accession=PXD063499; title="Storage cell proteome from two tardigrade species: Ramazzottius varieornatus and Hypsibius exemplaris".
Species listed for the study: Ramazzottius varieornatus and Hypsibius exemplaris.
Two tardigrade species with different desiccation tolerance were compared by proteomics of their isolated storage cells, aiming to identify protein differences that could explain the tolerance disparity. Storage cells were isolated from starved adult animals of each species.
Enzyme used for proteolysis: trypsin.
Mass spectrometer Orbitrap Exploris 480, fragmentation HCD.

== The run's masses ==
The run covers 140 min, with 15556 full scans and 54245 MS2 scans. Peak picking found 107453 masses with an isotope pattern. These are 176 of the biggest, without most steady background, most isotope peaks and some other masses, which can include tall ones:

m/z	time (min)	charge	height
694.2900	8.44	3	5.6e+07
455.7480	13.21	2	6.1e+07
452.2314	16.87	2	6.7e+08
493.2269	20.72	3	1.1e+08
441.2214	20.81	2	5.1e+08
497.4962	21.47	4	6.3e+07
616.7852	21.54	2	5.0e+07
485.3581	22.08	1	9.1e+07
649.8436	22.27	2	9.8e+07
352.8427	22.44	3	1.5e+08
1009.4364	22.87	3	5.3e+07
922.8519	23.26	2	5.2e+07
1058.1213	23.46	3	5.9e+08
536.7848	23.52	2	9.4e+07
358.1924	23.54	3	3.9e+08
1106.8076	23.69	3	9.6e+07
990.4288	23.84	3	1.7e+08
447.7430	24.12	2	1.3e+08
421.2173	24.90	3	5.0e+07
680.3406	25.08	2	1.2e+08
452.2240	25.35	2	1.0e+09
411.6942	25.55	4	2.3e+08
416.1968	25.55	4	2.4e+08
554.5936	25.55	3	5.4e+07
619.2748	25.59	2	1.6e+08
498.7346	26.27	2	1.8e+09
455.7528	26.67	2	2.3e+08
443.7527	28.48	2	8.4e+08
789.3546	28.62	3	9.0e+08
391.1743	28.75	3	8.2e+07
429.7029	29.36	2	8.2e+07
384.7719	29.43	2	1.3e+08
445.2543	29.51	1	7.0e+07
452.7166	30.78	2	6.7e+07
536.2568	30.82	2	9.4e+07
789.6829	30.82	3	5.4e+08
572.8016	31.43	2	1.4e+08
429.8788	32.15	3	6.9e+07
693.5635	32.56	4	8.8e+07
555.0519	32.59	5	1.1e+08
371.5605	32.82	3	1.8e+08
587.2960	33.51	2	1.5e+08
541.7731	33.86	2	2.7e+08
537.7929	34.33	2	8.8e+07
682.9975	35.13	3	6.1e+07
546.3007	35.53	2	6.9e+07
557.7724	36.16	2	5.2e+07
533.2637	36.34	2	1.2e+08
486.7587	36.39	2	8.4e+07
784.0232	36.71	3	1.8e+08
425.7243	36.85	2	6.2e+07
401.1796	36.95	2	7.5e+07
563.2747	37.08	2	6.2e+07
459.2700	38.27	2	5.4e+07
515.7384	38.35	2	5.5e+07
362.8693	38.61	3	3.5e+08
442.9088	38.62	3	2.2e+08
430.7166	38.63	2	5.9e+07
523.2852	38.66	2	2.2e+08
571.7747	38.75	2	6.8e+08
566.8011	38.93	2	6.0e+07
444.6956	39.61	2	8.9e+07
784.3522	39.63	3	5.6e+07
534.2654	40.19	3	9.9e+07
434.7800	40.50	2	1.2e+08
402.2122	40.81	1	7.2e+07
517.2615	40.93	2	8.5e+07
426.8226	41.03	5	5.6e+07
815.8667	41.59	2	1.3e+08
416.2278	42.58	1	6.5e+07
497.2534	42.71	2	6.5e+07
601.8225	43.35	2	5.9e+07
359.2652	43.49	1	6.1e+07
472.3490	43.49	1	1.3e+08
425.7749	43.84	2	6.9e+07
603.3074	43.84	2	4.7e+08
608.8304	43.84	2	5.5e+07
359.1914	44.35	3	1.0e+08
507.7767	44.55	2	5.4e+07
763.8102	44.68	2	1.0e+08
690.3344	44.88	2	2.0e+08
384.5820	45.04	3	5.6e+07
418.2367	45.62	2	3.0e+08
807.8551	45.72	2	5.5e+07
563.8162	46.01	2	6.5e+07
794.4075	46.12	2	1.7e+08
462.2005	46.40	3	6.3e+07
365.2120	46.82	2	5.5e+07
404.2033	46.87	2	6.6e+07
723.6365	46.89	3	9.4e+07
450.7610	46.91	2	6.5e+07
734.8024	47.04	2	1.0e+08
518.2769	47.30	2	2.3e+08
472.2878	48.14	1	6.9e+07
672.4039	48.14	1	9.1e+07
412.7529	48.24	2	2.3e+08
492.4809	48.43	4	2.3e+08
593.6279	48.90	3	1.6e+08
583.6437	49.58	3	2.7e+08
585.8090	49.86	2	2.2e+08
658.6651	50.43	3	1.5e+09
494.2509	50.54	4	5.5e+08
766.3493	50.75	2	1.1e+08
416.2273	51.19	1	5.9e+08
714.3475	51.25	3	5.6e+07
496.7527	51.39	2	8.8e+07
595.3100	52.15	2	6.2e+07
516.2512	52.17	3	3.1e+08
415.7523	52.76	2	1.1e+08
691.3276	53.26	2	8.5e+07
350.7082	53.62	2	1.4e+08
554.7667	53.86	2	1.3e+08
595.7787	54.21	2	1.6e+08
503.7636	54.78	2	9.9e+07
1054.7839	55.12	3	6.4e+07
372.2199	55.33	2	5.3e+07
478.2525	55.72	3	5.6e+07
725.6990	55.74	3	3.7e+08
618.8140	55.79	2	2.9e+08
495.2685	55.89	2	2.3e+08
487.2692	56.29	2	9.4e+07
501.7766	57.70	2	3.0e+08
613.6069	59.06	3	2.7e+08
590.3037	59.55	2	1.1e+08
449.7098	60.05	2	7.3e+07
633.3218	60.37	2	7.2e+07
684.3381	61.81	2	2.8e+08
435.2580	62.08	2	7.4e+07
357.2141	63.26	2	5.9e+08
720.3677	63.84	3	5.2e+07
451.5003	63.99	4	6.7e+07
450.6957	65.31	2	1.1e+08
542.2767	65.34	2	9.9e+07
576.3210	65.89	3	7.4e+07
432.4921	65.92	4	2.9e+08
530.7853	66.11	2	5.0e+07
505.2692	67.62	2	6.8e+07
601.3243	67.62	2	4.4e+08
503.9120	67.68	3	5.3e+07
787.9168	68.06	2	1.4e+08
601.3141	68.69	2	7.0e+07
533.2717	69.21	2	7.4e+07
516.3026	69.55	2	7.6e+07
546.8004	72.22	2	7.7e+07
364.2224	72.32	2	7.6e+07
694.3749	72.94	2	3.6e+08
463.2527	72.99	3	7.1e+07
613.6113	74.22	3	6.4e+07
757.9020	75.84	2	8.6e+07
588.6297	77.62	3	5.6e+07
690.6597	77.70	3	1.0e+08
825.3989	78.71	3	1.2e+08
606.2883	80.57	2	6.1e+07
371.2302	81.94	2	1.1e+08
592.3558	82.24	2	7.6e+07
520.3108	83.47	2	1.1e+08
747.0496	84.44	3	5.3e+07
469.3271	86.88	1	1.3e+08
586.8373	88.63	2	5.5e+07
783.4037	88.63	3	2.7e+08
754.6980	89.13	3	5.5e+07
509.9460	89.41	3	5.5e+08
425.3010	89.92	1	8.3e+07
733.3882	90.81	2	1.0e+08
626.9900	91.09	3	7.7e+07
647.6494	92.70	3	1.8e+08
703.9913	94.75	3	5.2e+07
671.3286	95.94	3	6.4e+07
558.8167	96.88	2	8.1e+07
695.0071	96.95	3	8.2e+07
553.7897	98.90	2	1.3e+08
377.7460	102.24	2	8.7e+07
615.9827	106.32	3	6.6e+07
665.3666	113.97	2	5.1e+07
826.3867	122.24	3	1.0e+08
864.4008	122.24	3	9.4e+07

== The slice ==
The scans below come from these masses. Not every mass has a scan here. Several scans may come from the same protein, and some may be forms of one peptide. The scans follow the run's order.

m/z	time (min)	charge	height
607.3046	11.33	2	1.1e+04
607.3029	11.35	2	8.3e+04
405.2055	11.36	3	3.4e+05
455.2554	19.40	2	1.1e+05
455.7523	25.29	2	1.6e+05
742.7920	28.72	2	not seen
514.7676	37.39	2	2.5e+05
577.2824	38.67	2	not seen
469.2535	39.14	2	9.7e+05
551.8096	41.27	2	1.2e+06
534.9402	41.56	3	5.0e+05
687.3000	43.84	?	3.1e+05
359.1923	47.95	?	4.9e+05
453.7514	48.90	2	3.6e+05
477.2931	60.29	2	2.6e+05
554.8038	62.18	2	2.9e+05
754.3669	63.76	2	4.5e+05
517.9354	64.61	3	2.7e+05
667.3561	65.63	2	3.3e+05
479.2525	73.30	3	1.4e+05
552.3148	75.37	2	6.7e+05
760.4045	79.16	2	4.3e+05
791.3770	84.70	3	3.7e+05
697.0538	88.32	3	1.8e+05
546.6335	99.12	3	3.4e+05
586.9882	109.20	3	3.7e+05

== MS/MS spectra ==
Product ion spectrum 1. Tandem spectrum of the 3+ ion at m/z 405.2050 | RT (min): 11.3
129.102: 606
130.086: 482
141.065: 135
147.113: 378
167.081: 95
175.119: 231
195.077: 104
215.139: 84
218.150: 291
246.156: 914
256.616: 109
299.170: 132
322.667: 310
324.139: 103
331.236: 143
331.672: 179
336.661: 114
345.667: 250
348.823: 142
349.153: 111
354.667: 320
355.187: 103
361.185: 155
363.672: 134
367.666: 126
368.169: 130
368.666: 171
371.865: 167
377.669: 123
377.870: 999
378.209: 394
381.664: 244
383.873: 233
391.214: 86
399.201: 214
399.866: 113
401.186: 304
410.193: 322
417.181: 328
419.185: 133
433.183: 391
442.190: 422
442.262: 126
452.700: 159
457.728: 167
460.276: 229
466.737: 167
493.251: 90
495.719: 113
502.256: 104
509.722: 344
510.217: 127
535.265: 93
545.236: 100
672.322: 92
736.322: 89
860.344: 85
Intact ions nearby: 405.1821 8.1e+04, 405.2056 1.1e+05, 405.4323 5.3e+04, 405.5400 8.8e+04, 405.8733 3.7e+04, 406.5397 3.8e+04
Call: EM(+15.99)RPSHEIAK
Confidence in the match: fairly confident
Alternative assignments: none found
Protein: T-complex protein 1 subunit epsilon (RvY_05096-1, A0A1D1UTY5)
Labelled peaks: y1-H2O = 129.10, y1-NH3 = 130.09, y1 = 147.11, y2 = 218.15, b4-H2O++ = 256.62, y5++ = 299.17, y3 = 331.24, b6-H2O++ = 368.67, b6++ = 377.67, prec-CH4SO+++ = 383.87, y7++ = 391.21, prec-H2O+++ = 399.20, b3 = 433.18, b7++ = 442.19, y4-H2O = 442.26, y4 = 460.28, b6-H2O = 736.32

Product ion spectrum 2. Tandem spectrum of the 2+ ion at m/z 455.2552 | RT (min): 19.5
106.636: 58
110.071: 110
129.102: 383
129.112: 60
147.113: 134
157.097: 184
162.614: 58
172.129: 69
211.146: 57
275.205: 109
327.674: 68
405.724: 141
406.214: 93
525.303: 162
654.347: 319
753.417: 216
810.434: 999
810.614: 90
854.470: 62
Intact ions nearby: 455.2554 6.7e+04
Call: VGVESYKK
Confidence in the match: confident
Alternative assignments: none found
Protein: aldehyde dehydrogenase (NAD(+)) (RvY_07732-1, A0A1D1V8A1)
Labelled peaks: a2 = 129.10, y1 = 147.11, b2 = 157.10, y2 = 275.21, y5++ = 327.67, y7++ = 405.72, y4 = 525.30, y5 = 654.35, y6 = 753.42, y7 = 810.43

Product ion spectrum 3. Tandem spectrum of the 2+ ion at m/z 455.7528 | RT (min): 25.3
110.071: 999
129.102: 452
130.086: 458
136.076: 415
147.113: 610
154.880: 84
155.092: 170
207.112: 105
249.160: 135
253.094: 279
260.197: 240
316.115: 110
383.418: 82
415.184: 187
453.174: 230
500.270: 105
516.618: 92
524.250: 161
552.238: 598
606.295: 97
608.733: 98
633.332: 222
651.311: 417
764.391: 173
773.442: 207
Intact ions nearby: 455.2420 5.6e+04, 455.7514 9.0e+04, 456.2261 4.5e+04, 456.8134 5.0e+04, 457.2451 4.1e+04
Call: HDAEVVLK
Confidence in the match: fairly confident
Alternative assignments: none found
Protein: aldehyde dehydrogenase (NAD(+)) (RvY_07732-1, A0A1D1V8A1)
Labelled peaks: imm. H = 110.07, y1-H2O = 129.10, y1-NH3 = 130.09, y1 = 147.11, b2 = 253.09, y2 = 260.20, internal DAE = 316.12, internal DAEV = 415.18, b4 = 453.17, a5 = 524.25, b5 = 552.24, b6 = 651.31, b7 = 764.39, y7 = 773.44

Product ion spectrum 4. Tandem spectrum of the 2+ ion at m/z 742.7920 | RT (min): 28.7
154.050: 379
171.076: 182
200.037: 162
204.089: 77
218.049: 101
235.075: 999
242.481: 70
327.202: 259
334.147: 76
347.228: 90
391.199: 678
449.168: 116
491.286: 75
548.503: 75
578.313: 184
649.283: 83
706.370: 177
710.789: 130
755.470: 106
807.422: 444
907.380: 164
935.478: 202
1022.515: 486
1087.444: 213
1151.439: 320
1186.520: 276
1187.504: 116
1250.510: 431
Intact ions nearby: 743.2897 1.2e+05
Call: SM(+15.99)VDEEEEEPM(+15.99)K
Confidence in the match: confident
Alternative assignments: none found
Protein: Ig-like domain-containing protein (RvY_08844-1, A0A1D1V7A0)
Labelled peaks: b2-CH4SO = 171.08, b2 = 235.08, y3-CH4SO = 327.20, b3 = 334.15, y3 = 391.20, b4 = 449.17, y5 = 649.28, prec-CH4SO++ = 710.79, y7 = 907.38, y9-CH4SO = 1087.44, y9 = 1151.44, y10 = 1250.51

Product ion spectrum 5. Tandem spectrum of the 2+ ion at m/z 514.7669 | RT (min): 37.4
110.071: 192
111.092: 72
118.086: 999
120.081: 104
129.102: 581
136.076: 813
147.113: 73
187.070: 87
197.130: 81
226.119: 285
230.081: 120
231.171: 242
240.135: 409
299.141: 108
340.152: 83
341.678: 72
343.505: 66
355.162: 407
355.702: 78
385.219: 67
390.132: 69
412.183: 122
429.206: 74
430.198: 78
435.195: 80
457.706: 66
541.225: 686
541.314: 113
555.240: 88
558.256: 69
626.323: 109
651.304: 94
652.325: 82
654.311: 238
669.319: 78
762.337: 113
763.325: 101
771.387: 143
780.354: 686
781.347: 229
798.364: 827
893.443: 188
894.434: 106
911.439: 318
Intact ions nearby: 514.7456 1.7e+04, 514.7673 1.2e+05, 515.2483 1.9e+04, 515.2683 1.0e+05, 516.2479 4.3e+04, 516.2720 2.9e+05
Call: no reliable match

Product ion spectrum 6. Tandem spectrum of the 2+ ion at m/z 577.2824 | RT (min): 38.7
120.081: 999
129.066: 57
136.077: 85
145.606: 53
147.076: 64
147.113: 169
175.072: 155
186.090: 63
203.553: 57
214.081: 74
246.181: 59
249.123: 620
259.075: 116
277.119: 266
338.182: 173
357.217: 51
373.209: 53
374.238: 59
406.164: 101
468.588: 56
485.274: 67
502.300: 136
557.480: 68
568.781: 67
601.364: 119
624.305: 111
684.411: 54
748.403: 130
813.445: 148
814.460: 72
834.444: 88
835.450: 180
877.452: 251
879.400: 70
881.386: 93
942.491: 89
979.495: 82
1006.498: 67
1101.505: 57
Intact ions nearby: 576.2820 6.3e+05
Call: FEEM(+15.99)VQQVK
Confidence in the match: confident
Alternative assignments: none found
Protein: T-complex protein 1 subunit epsilon (RvY_05096-1, A0A1D1UTY5)
Labelled peaks: imm. F = 120.08, y1 = 147.11, y2 = 246.18, a2 = 249.12, b2 = 277.12, y3-NH3 = 357.22, y3 = 374.24, b3 = 406.16, y4-NH3 = 485.27, y4 = 502.30, y5 = 601.36, y6 = 748.40, y7-CH4SO = 813.45, y7 = 877.45, y8-CH4SO = 942.49, y8 = 1006.50

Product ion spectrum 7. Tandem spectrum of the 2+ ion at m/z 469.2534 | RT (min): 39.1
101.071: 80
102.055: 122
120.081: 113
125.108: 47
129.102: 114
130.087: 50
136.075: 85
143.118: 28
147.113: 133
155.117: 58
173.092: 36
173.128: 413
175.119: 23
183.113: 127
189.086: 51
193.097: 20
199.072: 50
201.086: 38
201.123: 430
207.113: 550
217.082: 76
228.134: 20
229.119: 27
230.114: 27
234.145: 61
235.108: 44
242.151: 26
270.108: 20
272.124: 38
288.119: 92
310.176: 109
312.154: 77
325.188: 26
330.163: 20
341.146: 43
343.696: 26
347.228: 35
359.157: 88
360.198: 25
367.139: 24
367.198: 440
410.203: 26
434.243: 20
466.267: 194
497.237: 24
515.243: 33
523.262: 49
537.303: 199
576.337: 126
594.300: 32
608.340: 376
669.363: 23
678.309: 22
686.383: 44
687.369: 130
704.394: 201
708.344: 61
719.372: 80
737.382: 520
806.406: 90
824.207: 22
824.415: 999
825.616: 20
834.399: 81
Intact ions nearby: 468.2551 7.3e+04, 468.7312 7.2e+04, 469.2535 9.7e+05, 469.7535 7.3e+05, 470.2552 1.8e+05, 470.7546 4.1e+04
Call: LSEAAVGYK
Confidence in the match: confident
Alternative assignments: none found
Protein: Enoyl reductase (ER) domain-containing protein (RvY_16777-1, A0A1D1VZR2)
Labelled peaks: imm. E = 102.06, y1-H2O = 129.10, y1-NH3 = 130.09, imm. Y = 136.08, y1 = 147.11, internal EA-CO = 173.09, a2 = 173.13, b2-H2O = 183.11, internal SE-CO = 189.09, internal SE-H2O = 199.07, internal EA = 201.09, b2 = 201.12, internal SE = 217.08, internal AVG = 228.13, internal AAV = 242.15, internal SEA-H2O = 270.11, internal EAA = 272.12, internal SEA = 288.12, y2 = 310.18, b3-H2O = 312.15, b3 = 330.16, internal SEAA = 359.16, y3 = 367.20, y4 = 466.27, y5 = 537.30, y6 = 608.34, y7-H2O = 719.37, y7 = 737.38, y8-H2O = 806.41, y8 = 824.42

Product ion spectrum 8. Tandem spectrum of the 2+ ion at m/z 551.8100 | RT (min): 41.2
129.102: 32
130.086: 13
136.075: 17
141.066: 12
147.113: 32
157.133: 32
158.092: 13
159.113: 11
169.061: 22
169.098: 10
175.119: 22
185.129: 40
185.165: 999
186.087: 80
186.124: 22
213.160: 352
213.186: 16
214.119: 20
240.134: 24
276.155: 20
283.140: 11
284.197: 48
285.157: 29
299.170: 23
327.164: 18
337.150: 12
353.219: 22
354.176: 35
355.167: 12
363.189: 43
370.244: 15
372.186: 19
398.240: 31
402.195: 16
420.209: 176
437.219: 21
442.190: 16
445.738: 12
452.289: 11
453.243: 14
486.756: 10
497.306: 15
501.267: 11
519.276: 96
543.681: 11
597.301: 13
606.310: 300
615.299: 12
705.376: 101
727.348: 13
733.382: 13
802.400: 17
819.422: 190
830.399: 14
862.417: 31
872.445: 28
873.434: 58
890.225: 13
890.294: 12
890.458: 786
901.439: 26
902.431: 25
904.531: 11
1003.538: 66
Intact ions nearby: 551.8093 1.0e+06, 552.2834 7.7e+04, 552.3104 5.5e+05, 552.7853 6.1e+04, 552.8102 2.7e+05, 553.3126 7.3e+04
Call: VIANVSVGSEK
Confidence in the match: confident
Alternative assignments: none found
Protein: aldehyde dehydrogenase (NAD(+)) (RvY_07732-1, A0A1D1V8A1)
Labelled peaks: y1-H2O = 129.10, y1-NH3 = 130.09, y1 = 147.11, internal IA-CO = 157.13, internal AN-CO = 158.09, internal IA = 185.13, a2 = 185.17, internal AN = 186.09, internal NV-CO = 186.12, b2 = 213.16, internal NV = 214.12, y2 = 276.16, b3 = 284.20, internal ANV = 285.16, internal IAN = 299.17, y3 = 363.19, a4 = 370.24, internal ANVS = 372.19, b4 = 398.24, y4-H2O = 402.20, y4 = 420.21, y9-NH3++ = 437.22, y9++ = 445.74, b5 = 497.31, y5-H2O = 501.27, y5 = 519.28, y6 = 606.31, y7 = 705.38, y8-NH3 = 802.40, y8 = 819.42, y9-H2O = 872.45, y9-NH3 = 873.43, y9 = 890.46, y10 = 1003.54

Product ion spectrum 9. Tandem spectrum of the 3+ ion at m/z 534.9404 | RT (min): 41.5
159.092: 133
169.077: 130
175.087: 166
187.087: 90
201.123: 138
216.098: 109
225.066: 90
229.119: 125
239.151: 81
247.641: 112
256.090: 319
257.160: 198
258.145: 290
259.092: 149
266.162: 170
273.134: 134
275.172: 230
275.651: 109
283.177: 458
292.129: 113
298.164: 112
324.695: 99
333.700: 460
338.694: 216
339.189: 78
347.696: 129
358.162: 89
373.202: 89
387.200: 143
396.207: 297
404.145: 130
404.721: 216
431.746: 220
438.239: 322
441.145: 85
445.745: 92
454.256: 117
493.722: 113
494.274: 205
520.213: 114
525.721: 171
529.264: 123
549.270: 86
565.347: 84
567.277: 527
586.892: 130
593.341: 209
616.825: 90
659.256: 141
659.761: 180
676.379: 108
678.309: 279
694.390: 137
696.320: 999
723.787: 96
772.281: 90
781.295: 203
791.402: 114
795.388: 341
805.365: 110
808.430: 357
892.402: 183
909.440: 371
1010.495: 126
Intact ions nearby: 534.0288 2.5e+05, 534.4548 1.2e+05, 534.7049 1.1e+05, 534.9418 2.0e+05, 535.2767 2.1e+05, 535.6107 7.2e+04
Call: HKLDVTNVEEYQK
Confidence in the match: confident
Alternative assignments: none found
Protein: T-complex protein 1 subunit epsilon (RvY_05096-1, A0A1D1UTY5)
Labelled peaks: internal VT = 201.12, internal TN = 216.10, internal LD = 229.12, b4++ = 247.64, y2-H2O = 257.16, y2-NH3 = 258.15, internal EE = 259.09, b2 = 266.16, y2 = 275.17, internal YQ = 292.13, b6-H2O++ = 338.69, b6-NH3++ = 339.19, b6++ = 347.70, internal VEE = 358.16, b7-NH3++ = 396.21, b7++ = 404.72, y3 = 438.24, b8-NH3++ = 445.75, b8++ = 454.26, b4 = 494.27, prec-NH3+++ = 529.26, y4-H2O = 549.27, a5 = 565.35, y4 = 567.28, b5 = 593.34, b6-H2O = 676.38, y5-H2O = 678.31, b6 = 694.39, y5 = 696.32, b7-NH3 = 791.40, y6 = 795.39, b7 = 808.43, y7-NH3 = 892.40, y7 = 909.44, y8 = 1010.50

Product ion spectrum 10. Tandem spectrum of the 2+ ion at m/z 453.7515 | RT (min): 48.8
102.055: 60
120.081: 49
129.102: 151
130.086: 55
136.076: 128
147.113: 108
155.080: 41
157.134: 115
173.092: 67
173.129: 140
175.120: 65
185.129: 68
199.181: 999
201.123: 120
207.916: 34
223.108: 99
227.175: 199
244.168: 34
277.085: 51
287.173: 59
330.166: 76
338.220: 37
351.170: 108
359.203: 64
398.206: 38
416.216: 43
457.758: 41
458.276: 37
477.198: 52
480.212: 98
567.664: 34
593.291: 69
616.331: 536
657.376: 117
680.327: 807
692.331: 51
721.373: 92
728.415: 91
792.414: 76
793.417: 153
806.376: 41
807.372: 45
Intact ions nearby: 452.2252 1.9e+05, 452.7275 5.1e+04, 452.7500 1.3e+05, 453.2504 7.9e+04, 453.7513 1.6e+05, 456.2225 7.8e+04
Call: LISLEM(+15.99)GK
Confidence in the match: confident
Alternative assignments: none found
Protein: aldehyde dehydrogenase (NAD(+)) (RvY_07732-1, A0A1D1V8A1)
Labelled peaks: imm. E = 102.06, y1-H2O = 129.10, y1-NH3 = 130.09, y1 = 147.11, internal IS-CO = 173.13, a2 = 199.18, internal IS = 201.12, b2 = 227.18, internal EM(+15.99) = 277.09, y3-CH4SO = 287.17, internal SLE = 330.17, y3 = 351.17, y4-CH4SO = 416.22, internal SLEM(+15.99) = 477.20, y4 = 480.21, y5 = 593.29, y6-CH4SO = 616.33, y6 = 680.33, y7 = 793.42

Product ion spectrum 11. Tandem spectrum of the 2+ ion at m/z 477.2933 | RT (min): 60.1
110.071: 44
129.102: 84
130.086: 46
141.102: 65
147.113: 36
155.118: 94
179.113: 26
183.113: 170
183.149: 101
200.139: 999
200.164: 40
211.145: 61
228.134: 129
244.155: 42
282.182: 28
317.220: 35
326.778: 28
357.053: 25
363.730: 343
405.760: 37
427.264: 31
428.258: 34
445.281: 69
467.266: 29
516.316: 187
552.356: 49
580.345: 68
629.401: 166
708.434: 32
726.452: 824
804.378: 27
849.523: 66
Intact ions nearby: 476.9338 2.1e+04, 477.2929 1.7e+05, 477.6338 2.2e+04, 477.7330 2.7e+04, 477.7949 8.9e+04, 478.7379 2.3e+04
Call: NLPLAQGLK
Confidence in the match: confident
Alternative assignments: none found
Protein: aldehyde dehydrogenase (NAD(+)) (RvY_07732-1, A0A1D1V8A1)
Labelled peaks: y1-H2O = 129.10, y1-NH3 = 130.09, y1 = 147.11, internal LP-CO = 183.15, a2 = 200.14, internal LP = 211.15, b2 = 228.13, internal PLA = 282.18, y3 = 317.22, y7++ = 363.73, y4-H2O = 427.26, y4 = 445.28, internal PLAQG = 467.27, y5 = 516.32, internal PLAQGL = 580.35, y6 = 629.40, y7 = 726.45

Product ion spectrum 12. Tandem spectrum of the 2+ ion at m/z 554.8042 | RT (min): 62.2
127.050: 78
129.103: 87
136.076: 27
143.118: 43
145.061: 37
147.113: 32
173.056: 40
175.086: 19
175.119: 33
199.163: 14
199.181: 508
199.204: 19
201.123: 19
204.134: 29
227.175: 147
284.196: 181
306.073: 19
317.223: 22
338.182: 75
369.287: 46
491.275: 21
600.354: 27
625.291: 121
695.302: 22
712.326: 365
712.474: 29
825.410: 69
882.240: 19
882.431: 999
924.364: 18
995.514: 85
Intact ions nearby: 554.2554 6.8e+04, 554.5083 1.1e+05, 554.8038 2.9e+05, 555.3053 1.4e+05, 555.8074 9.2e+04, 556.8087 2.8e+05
Call: IIGISGTEYR
Confidence in the match: confident
Alternative assignments: none found
Protein: Enoyl reductase (ER) domain-containing protein (RvY_16777-1, A0A1D1VZR2)
Labelled peaks: internal SG-H2O = 127.05, imm. Y = 136.08, internal SG = 145.06, y1 = 175.12, a2 = 199.18, internal IS = 201.12, b2 = 227.18, b3 = 284.20, y2 = 338.18, y5 = 625.29, y6-NH3 = 695.30, y6 = 712.33, y7 = 825.41, y8 = 882.43, y9 = 995.51

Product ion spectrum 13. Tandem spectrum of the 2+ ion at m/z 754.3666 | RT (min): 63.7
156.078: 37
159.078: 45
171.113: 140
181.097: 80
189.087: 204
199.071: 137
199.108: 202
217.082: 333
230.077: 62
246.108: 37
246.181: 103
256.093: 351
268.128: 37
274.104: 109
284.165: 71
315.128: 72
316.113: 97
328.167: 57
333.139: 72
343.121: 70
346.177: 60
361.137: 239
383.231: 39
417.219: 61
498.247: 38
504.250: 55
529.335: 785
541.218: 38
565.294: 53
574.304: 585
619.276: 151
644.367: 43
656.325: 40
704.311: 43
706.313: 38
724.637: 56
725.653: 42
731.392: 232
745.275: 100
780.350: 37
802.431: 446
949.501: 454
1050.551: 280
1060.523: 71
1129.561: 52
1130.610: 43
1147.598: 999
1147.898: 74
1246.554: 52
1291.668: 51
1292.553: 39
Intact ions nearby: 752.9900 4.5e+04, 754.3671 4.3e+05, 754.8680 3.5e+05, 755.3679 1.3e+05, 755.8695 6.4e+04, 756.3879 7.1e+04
Call: DTGSPTFASDPSVVK
Confidence in the match: confident
Alternative assignments: none found
Protein: Uncharacterized protein (RvY_12070-1, A0A1D1VI99)
Labelled peaks: internal TG = 159.08, internal PT-CO = 171.11, internal PT-H2O = 181.10, a2 = 189.09, b2-H2O = 199.07, internal PT = 199.11, b2 = 217.08, a3 = 246.11, y2 = 246.18, b3-H2O = 256.09, b3 = 274.10, internal PTF-H2O = 328.17, a4 = 333.14, b4-H2O = 343.12, internal PTF = 346.18, b4 = 361.14, internal PSVV = 383.23, y5 = 529.34, b6-H2O = 541.22, y11-H2O++ = 565.29, y11++ = 574.30, internal PTFASD = 619.28, y6 = 644.37, b7 = 706.31, y7 = 731.39, y8 = 802.43, y9 = 949.50, y10 = 1050.55, y11 = 1147.60, y13 = 1291.67

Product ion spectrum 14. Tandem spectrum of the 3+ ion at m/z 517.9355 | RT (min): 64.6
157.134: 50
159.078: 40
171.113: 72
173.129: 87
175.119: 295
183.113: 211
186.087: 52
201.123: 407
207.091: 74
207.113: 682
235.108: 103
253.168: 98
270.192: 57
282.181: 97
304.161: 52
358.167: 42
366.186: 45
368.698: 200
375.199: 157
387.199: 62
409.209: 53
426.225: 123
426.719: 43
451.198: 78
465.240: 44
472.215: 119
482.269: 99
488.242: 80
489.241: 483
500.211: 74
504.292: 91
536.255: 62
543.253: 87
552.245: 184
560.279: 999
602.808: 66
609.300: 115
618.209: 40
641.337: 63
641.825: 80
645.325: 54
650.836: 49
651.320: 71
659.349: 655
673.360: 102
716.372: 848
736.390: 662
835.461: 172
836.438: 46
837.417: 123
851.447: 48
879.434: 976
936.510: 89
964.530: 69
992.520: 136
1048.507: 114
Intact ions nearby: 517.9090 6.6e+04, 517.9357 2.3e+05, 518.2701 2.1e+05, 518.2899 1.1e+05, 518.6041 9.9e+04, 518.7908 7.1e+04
Call: SFIRPDYIANAER
Confidence in the match: confident
Alternative assignments: none found
Protein: Enoyl reductase (ER) domain-containing protein (RvY_16777-1, A0A1D1VZR2)
Labelled peaks: y1 = 175.12, internal AN = 186.09, a2 = 207.11, b2 = 235.11, internal IR = 270.19, y2 = 304.16, y3 = 375.20, y4-NH3 = 472.22, internal IRPD = 482.27, y4 = 489.24, b4 = 504.29, y5-NH3 = 543.25, y5 = 560.28, y10++ = 602.81, y11-NH3++ = 650.84, y11++ = 659.35, y6 = 673.36, b6 = 716.37, a7 = 851.45, b7 = 879.43, a8 = 964.53, b8 = 992.52, y9 = 1048.51

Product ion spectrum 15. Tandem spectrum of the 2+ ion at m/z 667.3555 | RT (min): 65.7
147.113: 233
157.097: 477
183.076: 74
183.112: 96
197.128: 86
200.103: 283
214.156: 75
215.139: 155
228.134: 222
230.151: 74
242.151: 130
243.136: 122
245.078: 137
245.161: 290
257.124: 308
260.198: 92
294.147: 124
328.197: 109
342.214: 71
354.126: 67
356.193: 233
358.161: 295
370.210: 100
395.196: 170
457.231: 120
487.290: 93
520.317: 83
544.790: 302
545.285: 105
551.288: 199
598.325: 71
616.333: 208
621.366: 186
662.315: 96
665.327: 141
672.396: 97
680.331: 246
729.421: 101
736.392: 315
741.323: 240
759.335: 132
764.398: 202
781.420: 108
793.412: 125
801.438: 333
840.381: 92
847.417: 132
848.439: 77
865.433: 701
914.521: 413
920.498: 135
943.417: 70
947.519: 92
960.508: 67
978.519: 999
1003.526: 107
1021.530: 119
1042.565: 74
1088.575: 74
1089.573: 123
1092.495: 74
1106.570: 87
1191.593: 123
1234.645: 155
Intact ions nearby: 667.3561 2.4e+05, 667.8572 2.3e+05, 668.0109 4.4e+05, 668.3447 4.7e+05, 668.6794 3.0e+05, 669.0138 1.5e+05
Call: VGAQLEDTM(+15.99)LIK
Confidence in the match: confident
Alternative assignments: none found
Protein: T-complex protein 1 subunit epsilon (RvY_05096-1, A0A1D1UTY5)
Labelled peaks: y1 = 147.11, b2 = 157.10, internal AQ = 200.10, internal QL-CO = 214.16, internal LE-CO = 215.14, b3 = 228.13, internal QL = 242.15, internal LE = 243.14, internal ED = 245.08, internal GAQ = 257.12, y2 = 260.20, a4 = 328.20, b4 = 356.19, internal LED = 358.16, internal GAQL = 370.21, y4 = 520.32, y9-H2O++ = 544.79, y9-NH3++ = 545.29, b6 = 598.33, y5 = 621.37, y6-CH4SO = 672.40, y6 = 736.39, y7-CH4SO = 801.44, y7-H2O = 847.42, y7 = 865.43, y8-CH4SO = 914.52, b9-H2O = 943.42, y8-H2O = 960.51, y8 = 978.52, y9-H2O = 1088.58, y9 = 1106.57, y11 = 1234.65

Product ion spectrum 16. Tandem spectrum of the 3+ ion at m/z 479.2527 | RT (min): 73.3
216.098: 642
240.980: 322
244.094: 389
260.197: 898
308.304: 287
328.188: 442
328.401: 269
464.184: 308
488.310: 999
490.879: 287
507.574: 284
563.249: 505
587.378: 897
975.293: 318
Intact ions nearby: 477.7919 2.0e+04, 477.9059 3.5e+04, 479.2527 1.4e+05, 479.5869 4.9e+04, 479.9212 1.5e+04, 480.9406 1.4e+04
Call: NEYGVASQVVELK
Confidence in the match: confident
Alternative assignments: none found
Protein: Ig-like domain-containing protein (RvY_08844-1, A0A1D1V7A0)
Labelled peaks: a2 = 216.10, b2 = 244.09, y2 = 260.20, internal VVE = 328.19, b4 = 464.18, y4 = 488.31, b5 = 563.25, y5 = 587.38

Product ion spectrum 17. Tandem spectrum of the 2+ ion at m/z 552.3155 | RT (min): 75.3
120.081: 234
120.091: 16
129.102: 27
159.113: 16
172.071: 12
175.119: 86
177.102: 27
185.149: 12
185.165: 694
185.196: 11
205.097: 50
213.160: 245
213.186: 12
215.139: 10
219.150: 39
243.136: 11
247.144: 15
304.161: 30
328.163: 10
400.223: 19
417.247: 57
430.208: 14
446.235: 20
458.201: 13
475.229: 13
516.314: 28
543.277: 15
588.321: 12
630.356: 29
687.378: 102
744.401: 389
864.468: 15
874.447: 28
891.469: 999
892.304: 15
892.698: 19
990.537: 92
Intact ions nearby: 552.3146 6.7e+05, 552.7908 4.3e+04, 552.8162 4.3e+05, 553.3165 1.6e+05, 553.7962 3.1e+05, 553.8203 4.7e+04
Call: IVFGGNVLER
Confidence in the match: confident
Alternative assignments: none found
Protein: aldehyde dehydrogenase (NAD(+)) (RvY_07732-1, A0A1D1V8A1)
Labelled peaks: imm. F = 120.08, internal GN = 172.07, y1 = 175.12, internal FG-CO = 177.10, a2 = 185.17, internal FG = 205.10, b2 = 213.16, internal VF-CO = 219.15, internal VF = 247.14, y2 = 304.16, internal GGNV = 328.16, y3-NH3 = 400.22, b4 = 417.25, y8++ = 446.24, y4 = 516.31, y5 = 630.36, b7 = 687.38, y7 = 744.40, y8-NH3 = 874.45, y8 = 891.47, y9 = 990.54

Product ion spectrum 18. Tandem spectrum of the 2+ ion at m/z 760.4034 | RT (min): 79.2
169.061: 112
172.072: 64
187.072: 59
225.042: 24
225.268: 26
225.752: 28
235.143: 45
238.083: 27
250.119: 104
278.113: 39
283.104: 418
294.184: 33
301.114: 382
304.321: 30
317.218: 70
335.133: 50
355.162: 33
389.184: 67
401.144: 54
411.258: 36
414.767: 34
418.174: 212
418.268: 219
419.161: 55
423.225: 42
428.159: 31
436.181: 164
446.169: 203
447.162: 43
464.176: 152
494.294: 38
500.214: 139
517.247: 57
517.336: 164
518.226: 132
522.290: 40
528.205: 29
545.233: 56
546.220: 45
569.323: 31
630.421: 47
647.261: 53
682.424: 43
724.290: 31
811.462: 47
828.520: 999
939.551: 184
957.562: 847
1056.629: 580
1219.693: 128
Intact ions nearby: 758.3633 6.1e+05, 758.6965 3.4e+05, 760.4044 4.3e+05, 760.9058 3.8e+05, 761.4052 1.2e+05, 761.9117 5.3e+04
Call: EGNYVEPTIVTGLK
Confidence in the match: confident
Alternative assignments: none found
Protein: aldehyde dehydrogenase (NAD(+)) (RvY_07732-1, A0A1D1V8A1)
Labelled peaks: b2-H2O = 169.06, internal GN = 172.07, b2 = 187.07, internal NY-CO = 250.12, internal NY = 278.11, b3-H2O = 283.10, b3 = 301.11, y3 = 317.22, internal GNY = 335.13, internal PTIV = 411.26, y8++ = 414.77, y4 = 418.27, a4 = 436.18, b4-H2O = 446.17, b4 = 464.18, y5 = 517.34, b5-H2O = 545.23, b5-NH3 = 546.22, y6 = 630.42, y8 = 828.52, y9-H2O = 939.55, y9 = 957.56, y10 = 1056.63, y11 = 1219.69

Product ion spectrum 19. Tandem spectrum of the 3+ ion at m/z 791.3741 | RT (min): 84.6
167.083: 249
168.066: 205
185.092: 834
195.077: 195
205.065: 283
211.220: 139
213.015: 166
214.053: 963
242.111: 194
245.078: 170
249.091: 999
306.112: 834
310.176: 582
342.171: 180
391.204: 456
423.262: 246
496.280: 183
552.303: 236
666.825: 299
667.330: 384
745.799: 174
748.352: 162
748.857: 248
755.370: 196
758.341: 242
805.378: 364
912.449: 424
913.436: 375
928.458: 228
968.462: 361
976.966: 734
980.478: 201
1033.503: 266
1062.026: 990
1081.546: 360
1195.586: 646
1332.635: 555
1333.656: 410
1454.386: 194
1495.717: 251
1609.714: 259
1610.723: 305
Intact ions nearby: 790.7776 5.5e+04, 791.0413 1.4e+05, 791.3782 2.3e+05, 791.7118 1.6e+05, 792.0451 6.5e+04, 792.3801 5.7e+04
Call: TM(+15.99)GIETINYHNTDVVDELYK selected as M+1
Confidence in the match: confident
Alternative assignments: none found
Protein: Enoyl reductase (ER) domain-containing protein (RvY_16777-1, A0A1D1VZR2)
Labelled peaks: b2-CH4SO = 185.09, internal M(+15.99)G = 205.07, internal DE = 245.08, b2 = 249.09, b3 = 306.11, y2 = 310.18, y3 = 423.26, y4 = 552.30, y11++ = 666.83, y5 = 667.33, y12++ = 748.35, y12++ isotope = 748.86, y13++ = 805.38, y15++ = 912.45, y16-NH3++ = 968.46, y16++ = 976.97, y17++ = 1033.50, y18++ = 1062.03, y9 = 1081.55, y10 = 1195.59, y11 = 1332.64, y12 = 1495.72

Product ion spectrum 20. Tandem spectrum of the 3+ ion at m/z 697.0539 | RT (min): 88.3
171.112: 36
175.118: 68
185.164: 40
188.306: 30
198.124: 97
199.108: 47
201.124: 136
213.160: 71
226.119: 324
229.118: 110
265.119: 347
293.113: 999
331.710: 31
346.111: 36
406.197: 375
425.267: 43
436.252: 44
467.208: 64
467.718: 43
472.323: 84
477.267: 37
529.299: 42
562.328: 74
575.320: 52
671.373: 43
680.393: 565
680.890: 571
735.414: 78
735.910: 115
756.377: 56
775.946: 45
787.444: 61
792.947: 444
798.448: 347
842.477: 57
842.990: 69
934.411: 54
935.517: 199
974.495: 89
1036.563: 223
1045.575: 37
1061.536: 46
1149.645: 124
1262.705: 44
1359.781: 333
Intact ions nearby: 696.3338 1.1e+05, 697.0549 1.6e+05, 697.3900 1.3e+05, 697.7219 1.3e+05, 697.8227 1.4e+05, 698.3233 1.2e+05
Call: YEIVPQPLLTHPNDAIIR
Confidence in the match: confident
Alternative assignments: none found
Protein: Enoyl reductase (ER) domain-containing protein (RvY_16777-1, A0A1D1VZR2)
Labelled peaks: y1 = 175.12, internal IV-CO = 185.16, internal PQ-CO = 198.12, internal IV = 213.16, internal PQ = 226.12, a2 = 265.12, b2 = 293.11, b3 = 406.20, internal PQPL = 436.25, y4 = 472.32, y10++ = 575.32, y12-H2O++ = 671.37, y12++ = 680.39, y12++ isotope = 680.89, y13-H2O++ = 735.41, y13-NH3++ = 735.91, y14++ = 792.95, y7 = 798.45, y15++ = 842.48, y8 = 935.52, y9 = 1036.56, y10 = 1149.65, y11 = 1262.71, y12 = 1359.78

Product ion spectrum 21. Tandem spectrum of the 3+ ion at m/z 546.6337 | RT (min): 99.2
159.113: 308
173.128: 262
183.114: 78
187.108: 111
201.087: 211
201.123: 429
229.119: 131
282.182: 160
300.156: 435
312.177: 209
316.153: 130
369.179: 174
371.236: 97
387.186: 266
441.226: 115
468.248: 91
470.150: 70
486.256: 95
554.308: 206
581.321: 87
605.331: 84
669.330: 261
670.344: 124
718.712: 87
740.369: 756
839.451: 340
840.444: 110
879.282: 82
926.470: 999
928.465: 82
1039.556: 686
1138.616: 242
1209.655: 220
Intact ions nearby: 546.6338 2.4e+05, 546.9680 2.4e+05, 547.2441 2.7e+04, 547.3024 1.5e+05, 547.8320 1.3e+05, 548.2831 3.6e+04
Call: ISVEAVLSVADLEHR
Confidence in the match: confident
Alternative assignments: none found
Protein: T-complex protein 1 subunit epsilon (RvY_05096-1, A0A1D1UTY5)
Labelled peaks: internal SV-CO = 159.11, a2 = 173.13, b2-H2O = 183.11, internal SV = 187.11, internal EA = 201.09, b2 = 201.12, internal VE = 229.12, b3-H2O = 282.18, internal VEA = 300.16, y2 = 312.18, internal SVE = 316.15, internal SVEA = 387.19, y3 = 441.23, y4 = 554.31, b6-H2O = 581.32, y11++ = 605.33, y5 = 669.33, y6 = 740.37, y7 = 839.45, y8 = 926.47, y9 = 1039.56, y10 = 1138.62, y11 = 1209.66

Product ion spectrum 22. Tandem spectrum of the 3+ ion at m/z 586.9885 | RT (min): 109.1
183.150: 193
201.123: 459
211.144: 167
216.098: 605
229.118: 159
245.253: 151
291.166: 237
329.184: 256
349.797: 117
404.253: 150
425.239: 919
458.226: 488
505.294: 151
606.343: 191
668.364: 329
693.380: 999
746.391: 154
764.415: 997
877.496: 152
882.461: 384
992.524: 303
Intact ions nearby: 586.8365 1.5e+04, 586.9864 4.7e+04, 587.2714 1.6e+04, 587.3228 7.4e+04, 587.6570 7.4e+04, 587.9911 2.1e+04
Call: TNLEPLVDIASTTLGSK
Confidence in the match: confident
Alternative assignments: none found
Protein: T-complex protein 1 subunit epsilon (RvY_05096-1, A0A1D1UTY5)
Labelled peaks: internal PL-CO = 183.15, internal DI-CO = 201.12, internal PL = 211.14, b2 = 216.10, internal DI = 229.12, y3 = 291.17, b3 = 329.18, y4 = 404.25, internal PLVD = 425.24, b4 = 458.23, y5 = 505.29, y6 = 606.34, b6 = 668.36, y7 = 693.38, y8-H2O = 746.39, y8 = 764.42, y9 = 877.50, b8 = 882.46, y10 = 992.52

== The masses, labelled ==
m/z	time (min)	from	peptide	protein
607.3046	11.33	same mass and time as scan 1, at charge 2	EM(+15.99)RPSHEIAK	T-complex protein 1 subunit epsilon (A0A1D1UTY5)
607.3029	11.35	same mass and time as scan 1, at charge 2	EM(+15.99)RPSHEIAK	T-complex protein 1 subunit epsilon (A0A1D1UTY5)
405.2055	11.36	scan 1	EM(+15.99)RPSHEIAK	T-complex protein 1 subunit epsilon (A0A1D1UTY5)
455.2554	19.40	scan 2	VGVESYKK	aldehyde dehydrogenase (NAD(+)) (A0A1D1V8A1)
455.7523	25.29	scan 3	HDAEVVLK	aldehyde dehydrogenase (NAD(+)) (A0A1D1V8A1)
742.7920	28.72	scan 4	SM(+15.99)VDEEEEEPM(+15.99)K	Ig-like domain-containing protein (A0A1D1V7A0)
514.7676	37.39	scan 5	not assigned	-
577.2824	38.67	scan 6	FEEM(+15.99)VQQVK	T-complex protein 1 subunit epsilon (A0A1D1UTY5)
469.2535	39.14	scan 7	LSEAAVGYK	Enoyl reductase (ER) domain-containing protein (A0A1D1VZR2)
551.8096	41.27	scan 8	VIANVSVGSEK	aldehyde dehydrogenase (NAD(+)) (A0A1D1V8A1)
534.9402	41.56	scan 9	HKLDVTNVEEYQK	T-complex protein 1 subunit epsilon (A0A1D1UTY5)
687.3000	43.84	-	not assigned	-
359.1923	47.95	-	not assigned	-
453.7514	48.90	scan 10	LISLEM(+15.99)GK	aldehyde dehydrogenase (NAD(+)) (A0A1D1V8A1)
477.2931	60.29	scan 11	NLPLAQGLK	aldehyde dehydrogenase (NAD(+)) (A0A1D1V8A1)
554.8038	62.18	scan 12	IIGISGTEYR	Enoyl reductase (ER) domain-containing protein (A0A1D1VZR2)
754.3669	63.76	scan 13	DTGSPTFASDPSVVK	Uncharacterized protein (A0A1D1VI99)
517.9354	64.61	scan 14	SFIRPDYIANAER	Enoyl reductase (ER) domain-containing protein (A0A1D1VZR2)
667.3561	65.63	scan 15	VGAQLEDTM(+15.99)LIK	T-complex protein 1 subunit epsilon (A0A1D1UTY5)
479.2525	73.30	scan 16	NEYGVASQVVELK	Ig-like domain-containing protein (A0A1D1V7A0)
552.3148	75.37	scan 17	IVFGGNVLER	aldehyde dehydrogenase (NAD(+)) (A0A1D1V8A1)
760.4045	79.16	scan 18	EGNYVEPTIVTGLK	aldehyde dehydrogenase (NAD(+)) (A0A1D1V8A1)
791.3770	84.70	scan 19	TM(+15.99)GIETINYHNTDVVDELYK selected as M+1	Enoyl reductase (ER) domain-containing protein (A0A1D1VZR2)
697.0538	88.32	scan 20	YEIVPQPLLTHPNDAIIR	Enoyl reductase (ER) domain-containing protein (A0A1D1VZR2)
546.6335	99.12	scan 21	ISVEAVLSVADLEHR	T-complex protein 1 subunit epsilon (A0A1D1UTY5)
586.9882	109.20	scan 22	TNLEPLVDIASTTLGSK	T-complex protein 1 subunit epsilon (A0A1D1UTY5)

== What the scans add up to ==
- Scans 1, 6, 9, 15, 21 and 22: 6 peptides of T-complex protein 1 subunit epsilon (RvY_05096-1, A0A1D1UTY5). These scans cover residues 80-89, 160-176, 188-202, 215-226, 264-276 and 285-293 of its 541 residues.
- Scans 2, 3, 8, 10, 11, 17 and 18: 7 peptides of aldehyde dehydrogenase (NAD(+)) (RvY_07732-1, A0A1D1V8A1). These scans cover residues 76-86, 131-138, 378-385, 397-428 and 531-539 of its 542 residues.
- Scans 4 and 16: 2 peptides of Ig-like domain-containing protein (RvY_08844-1, A0A1D1V7A0). These scans cover residues 336-348 and 383-394 of its 412 residues.
- Scans 7, 12, 14, 19 and 20: 5 peptides of Enoyl reductase (ER) domain-containing protein (RvY_16777-1, A0A1D1VZR2). These scans cover residues 45-62, 240-249, 256-275, 387-395 and 407-419 of its 438 residues.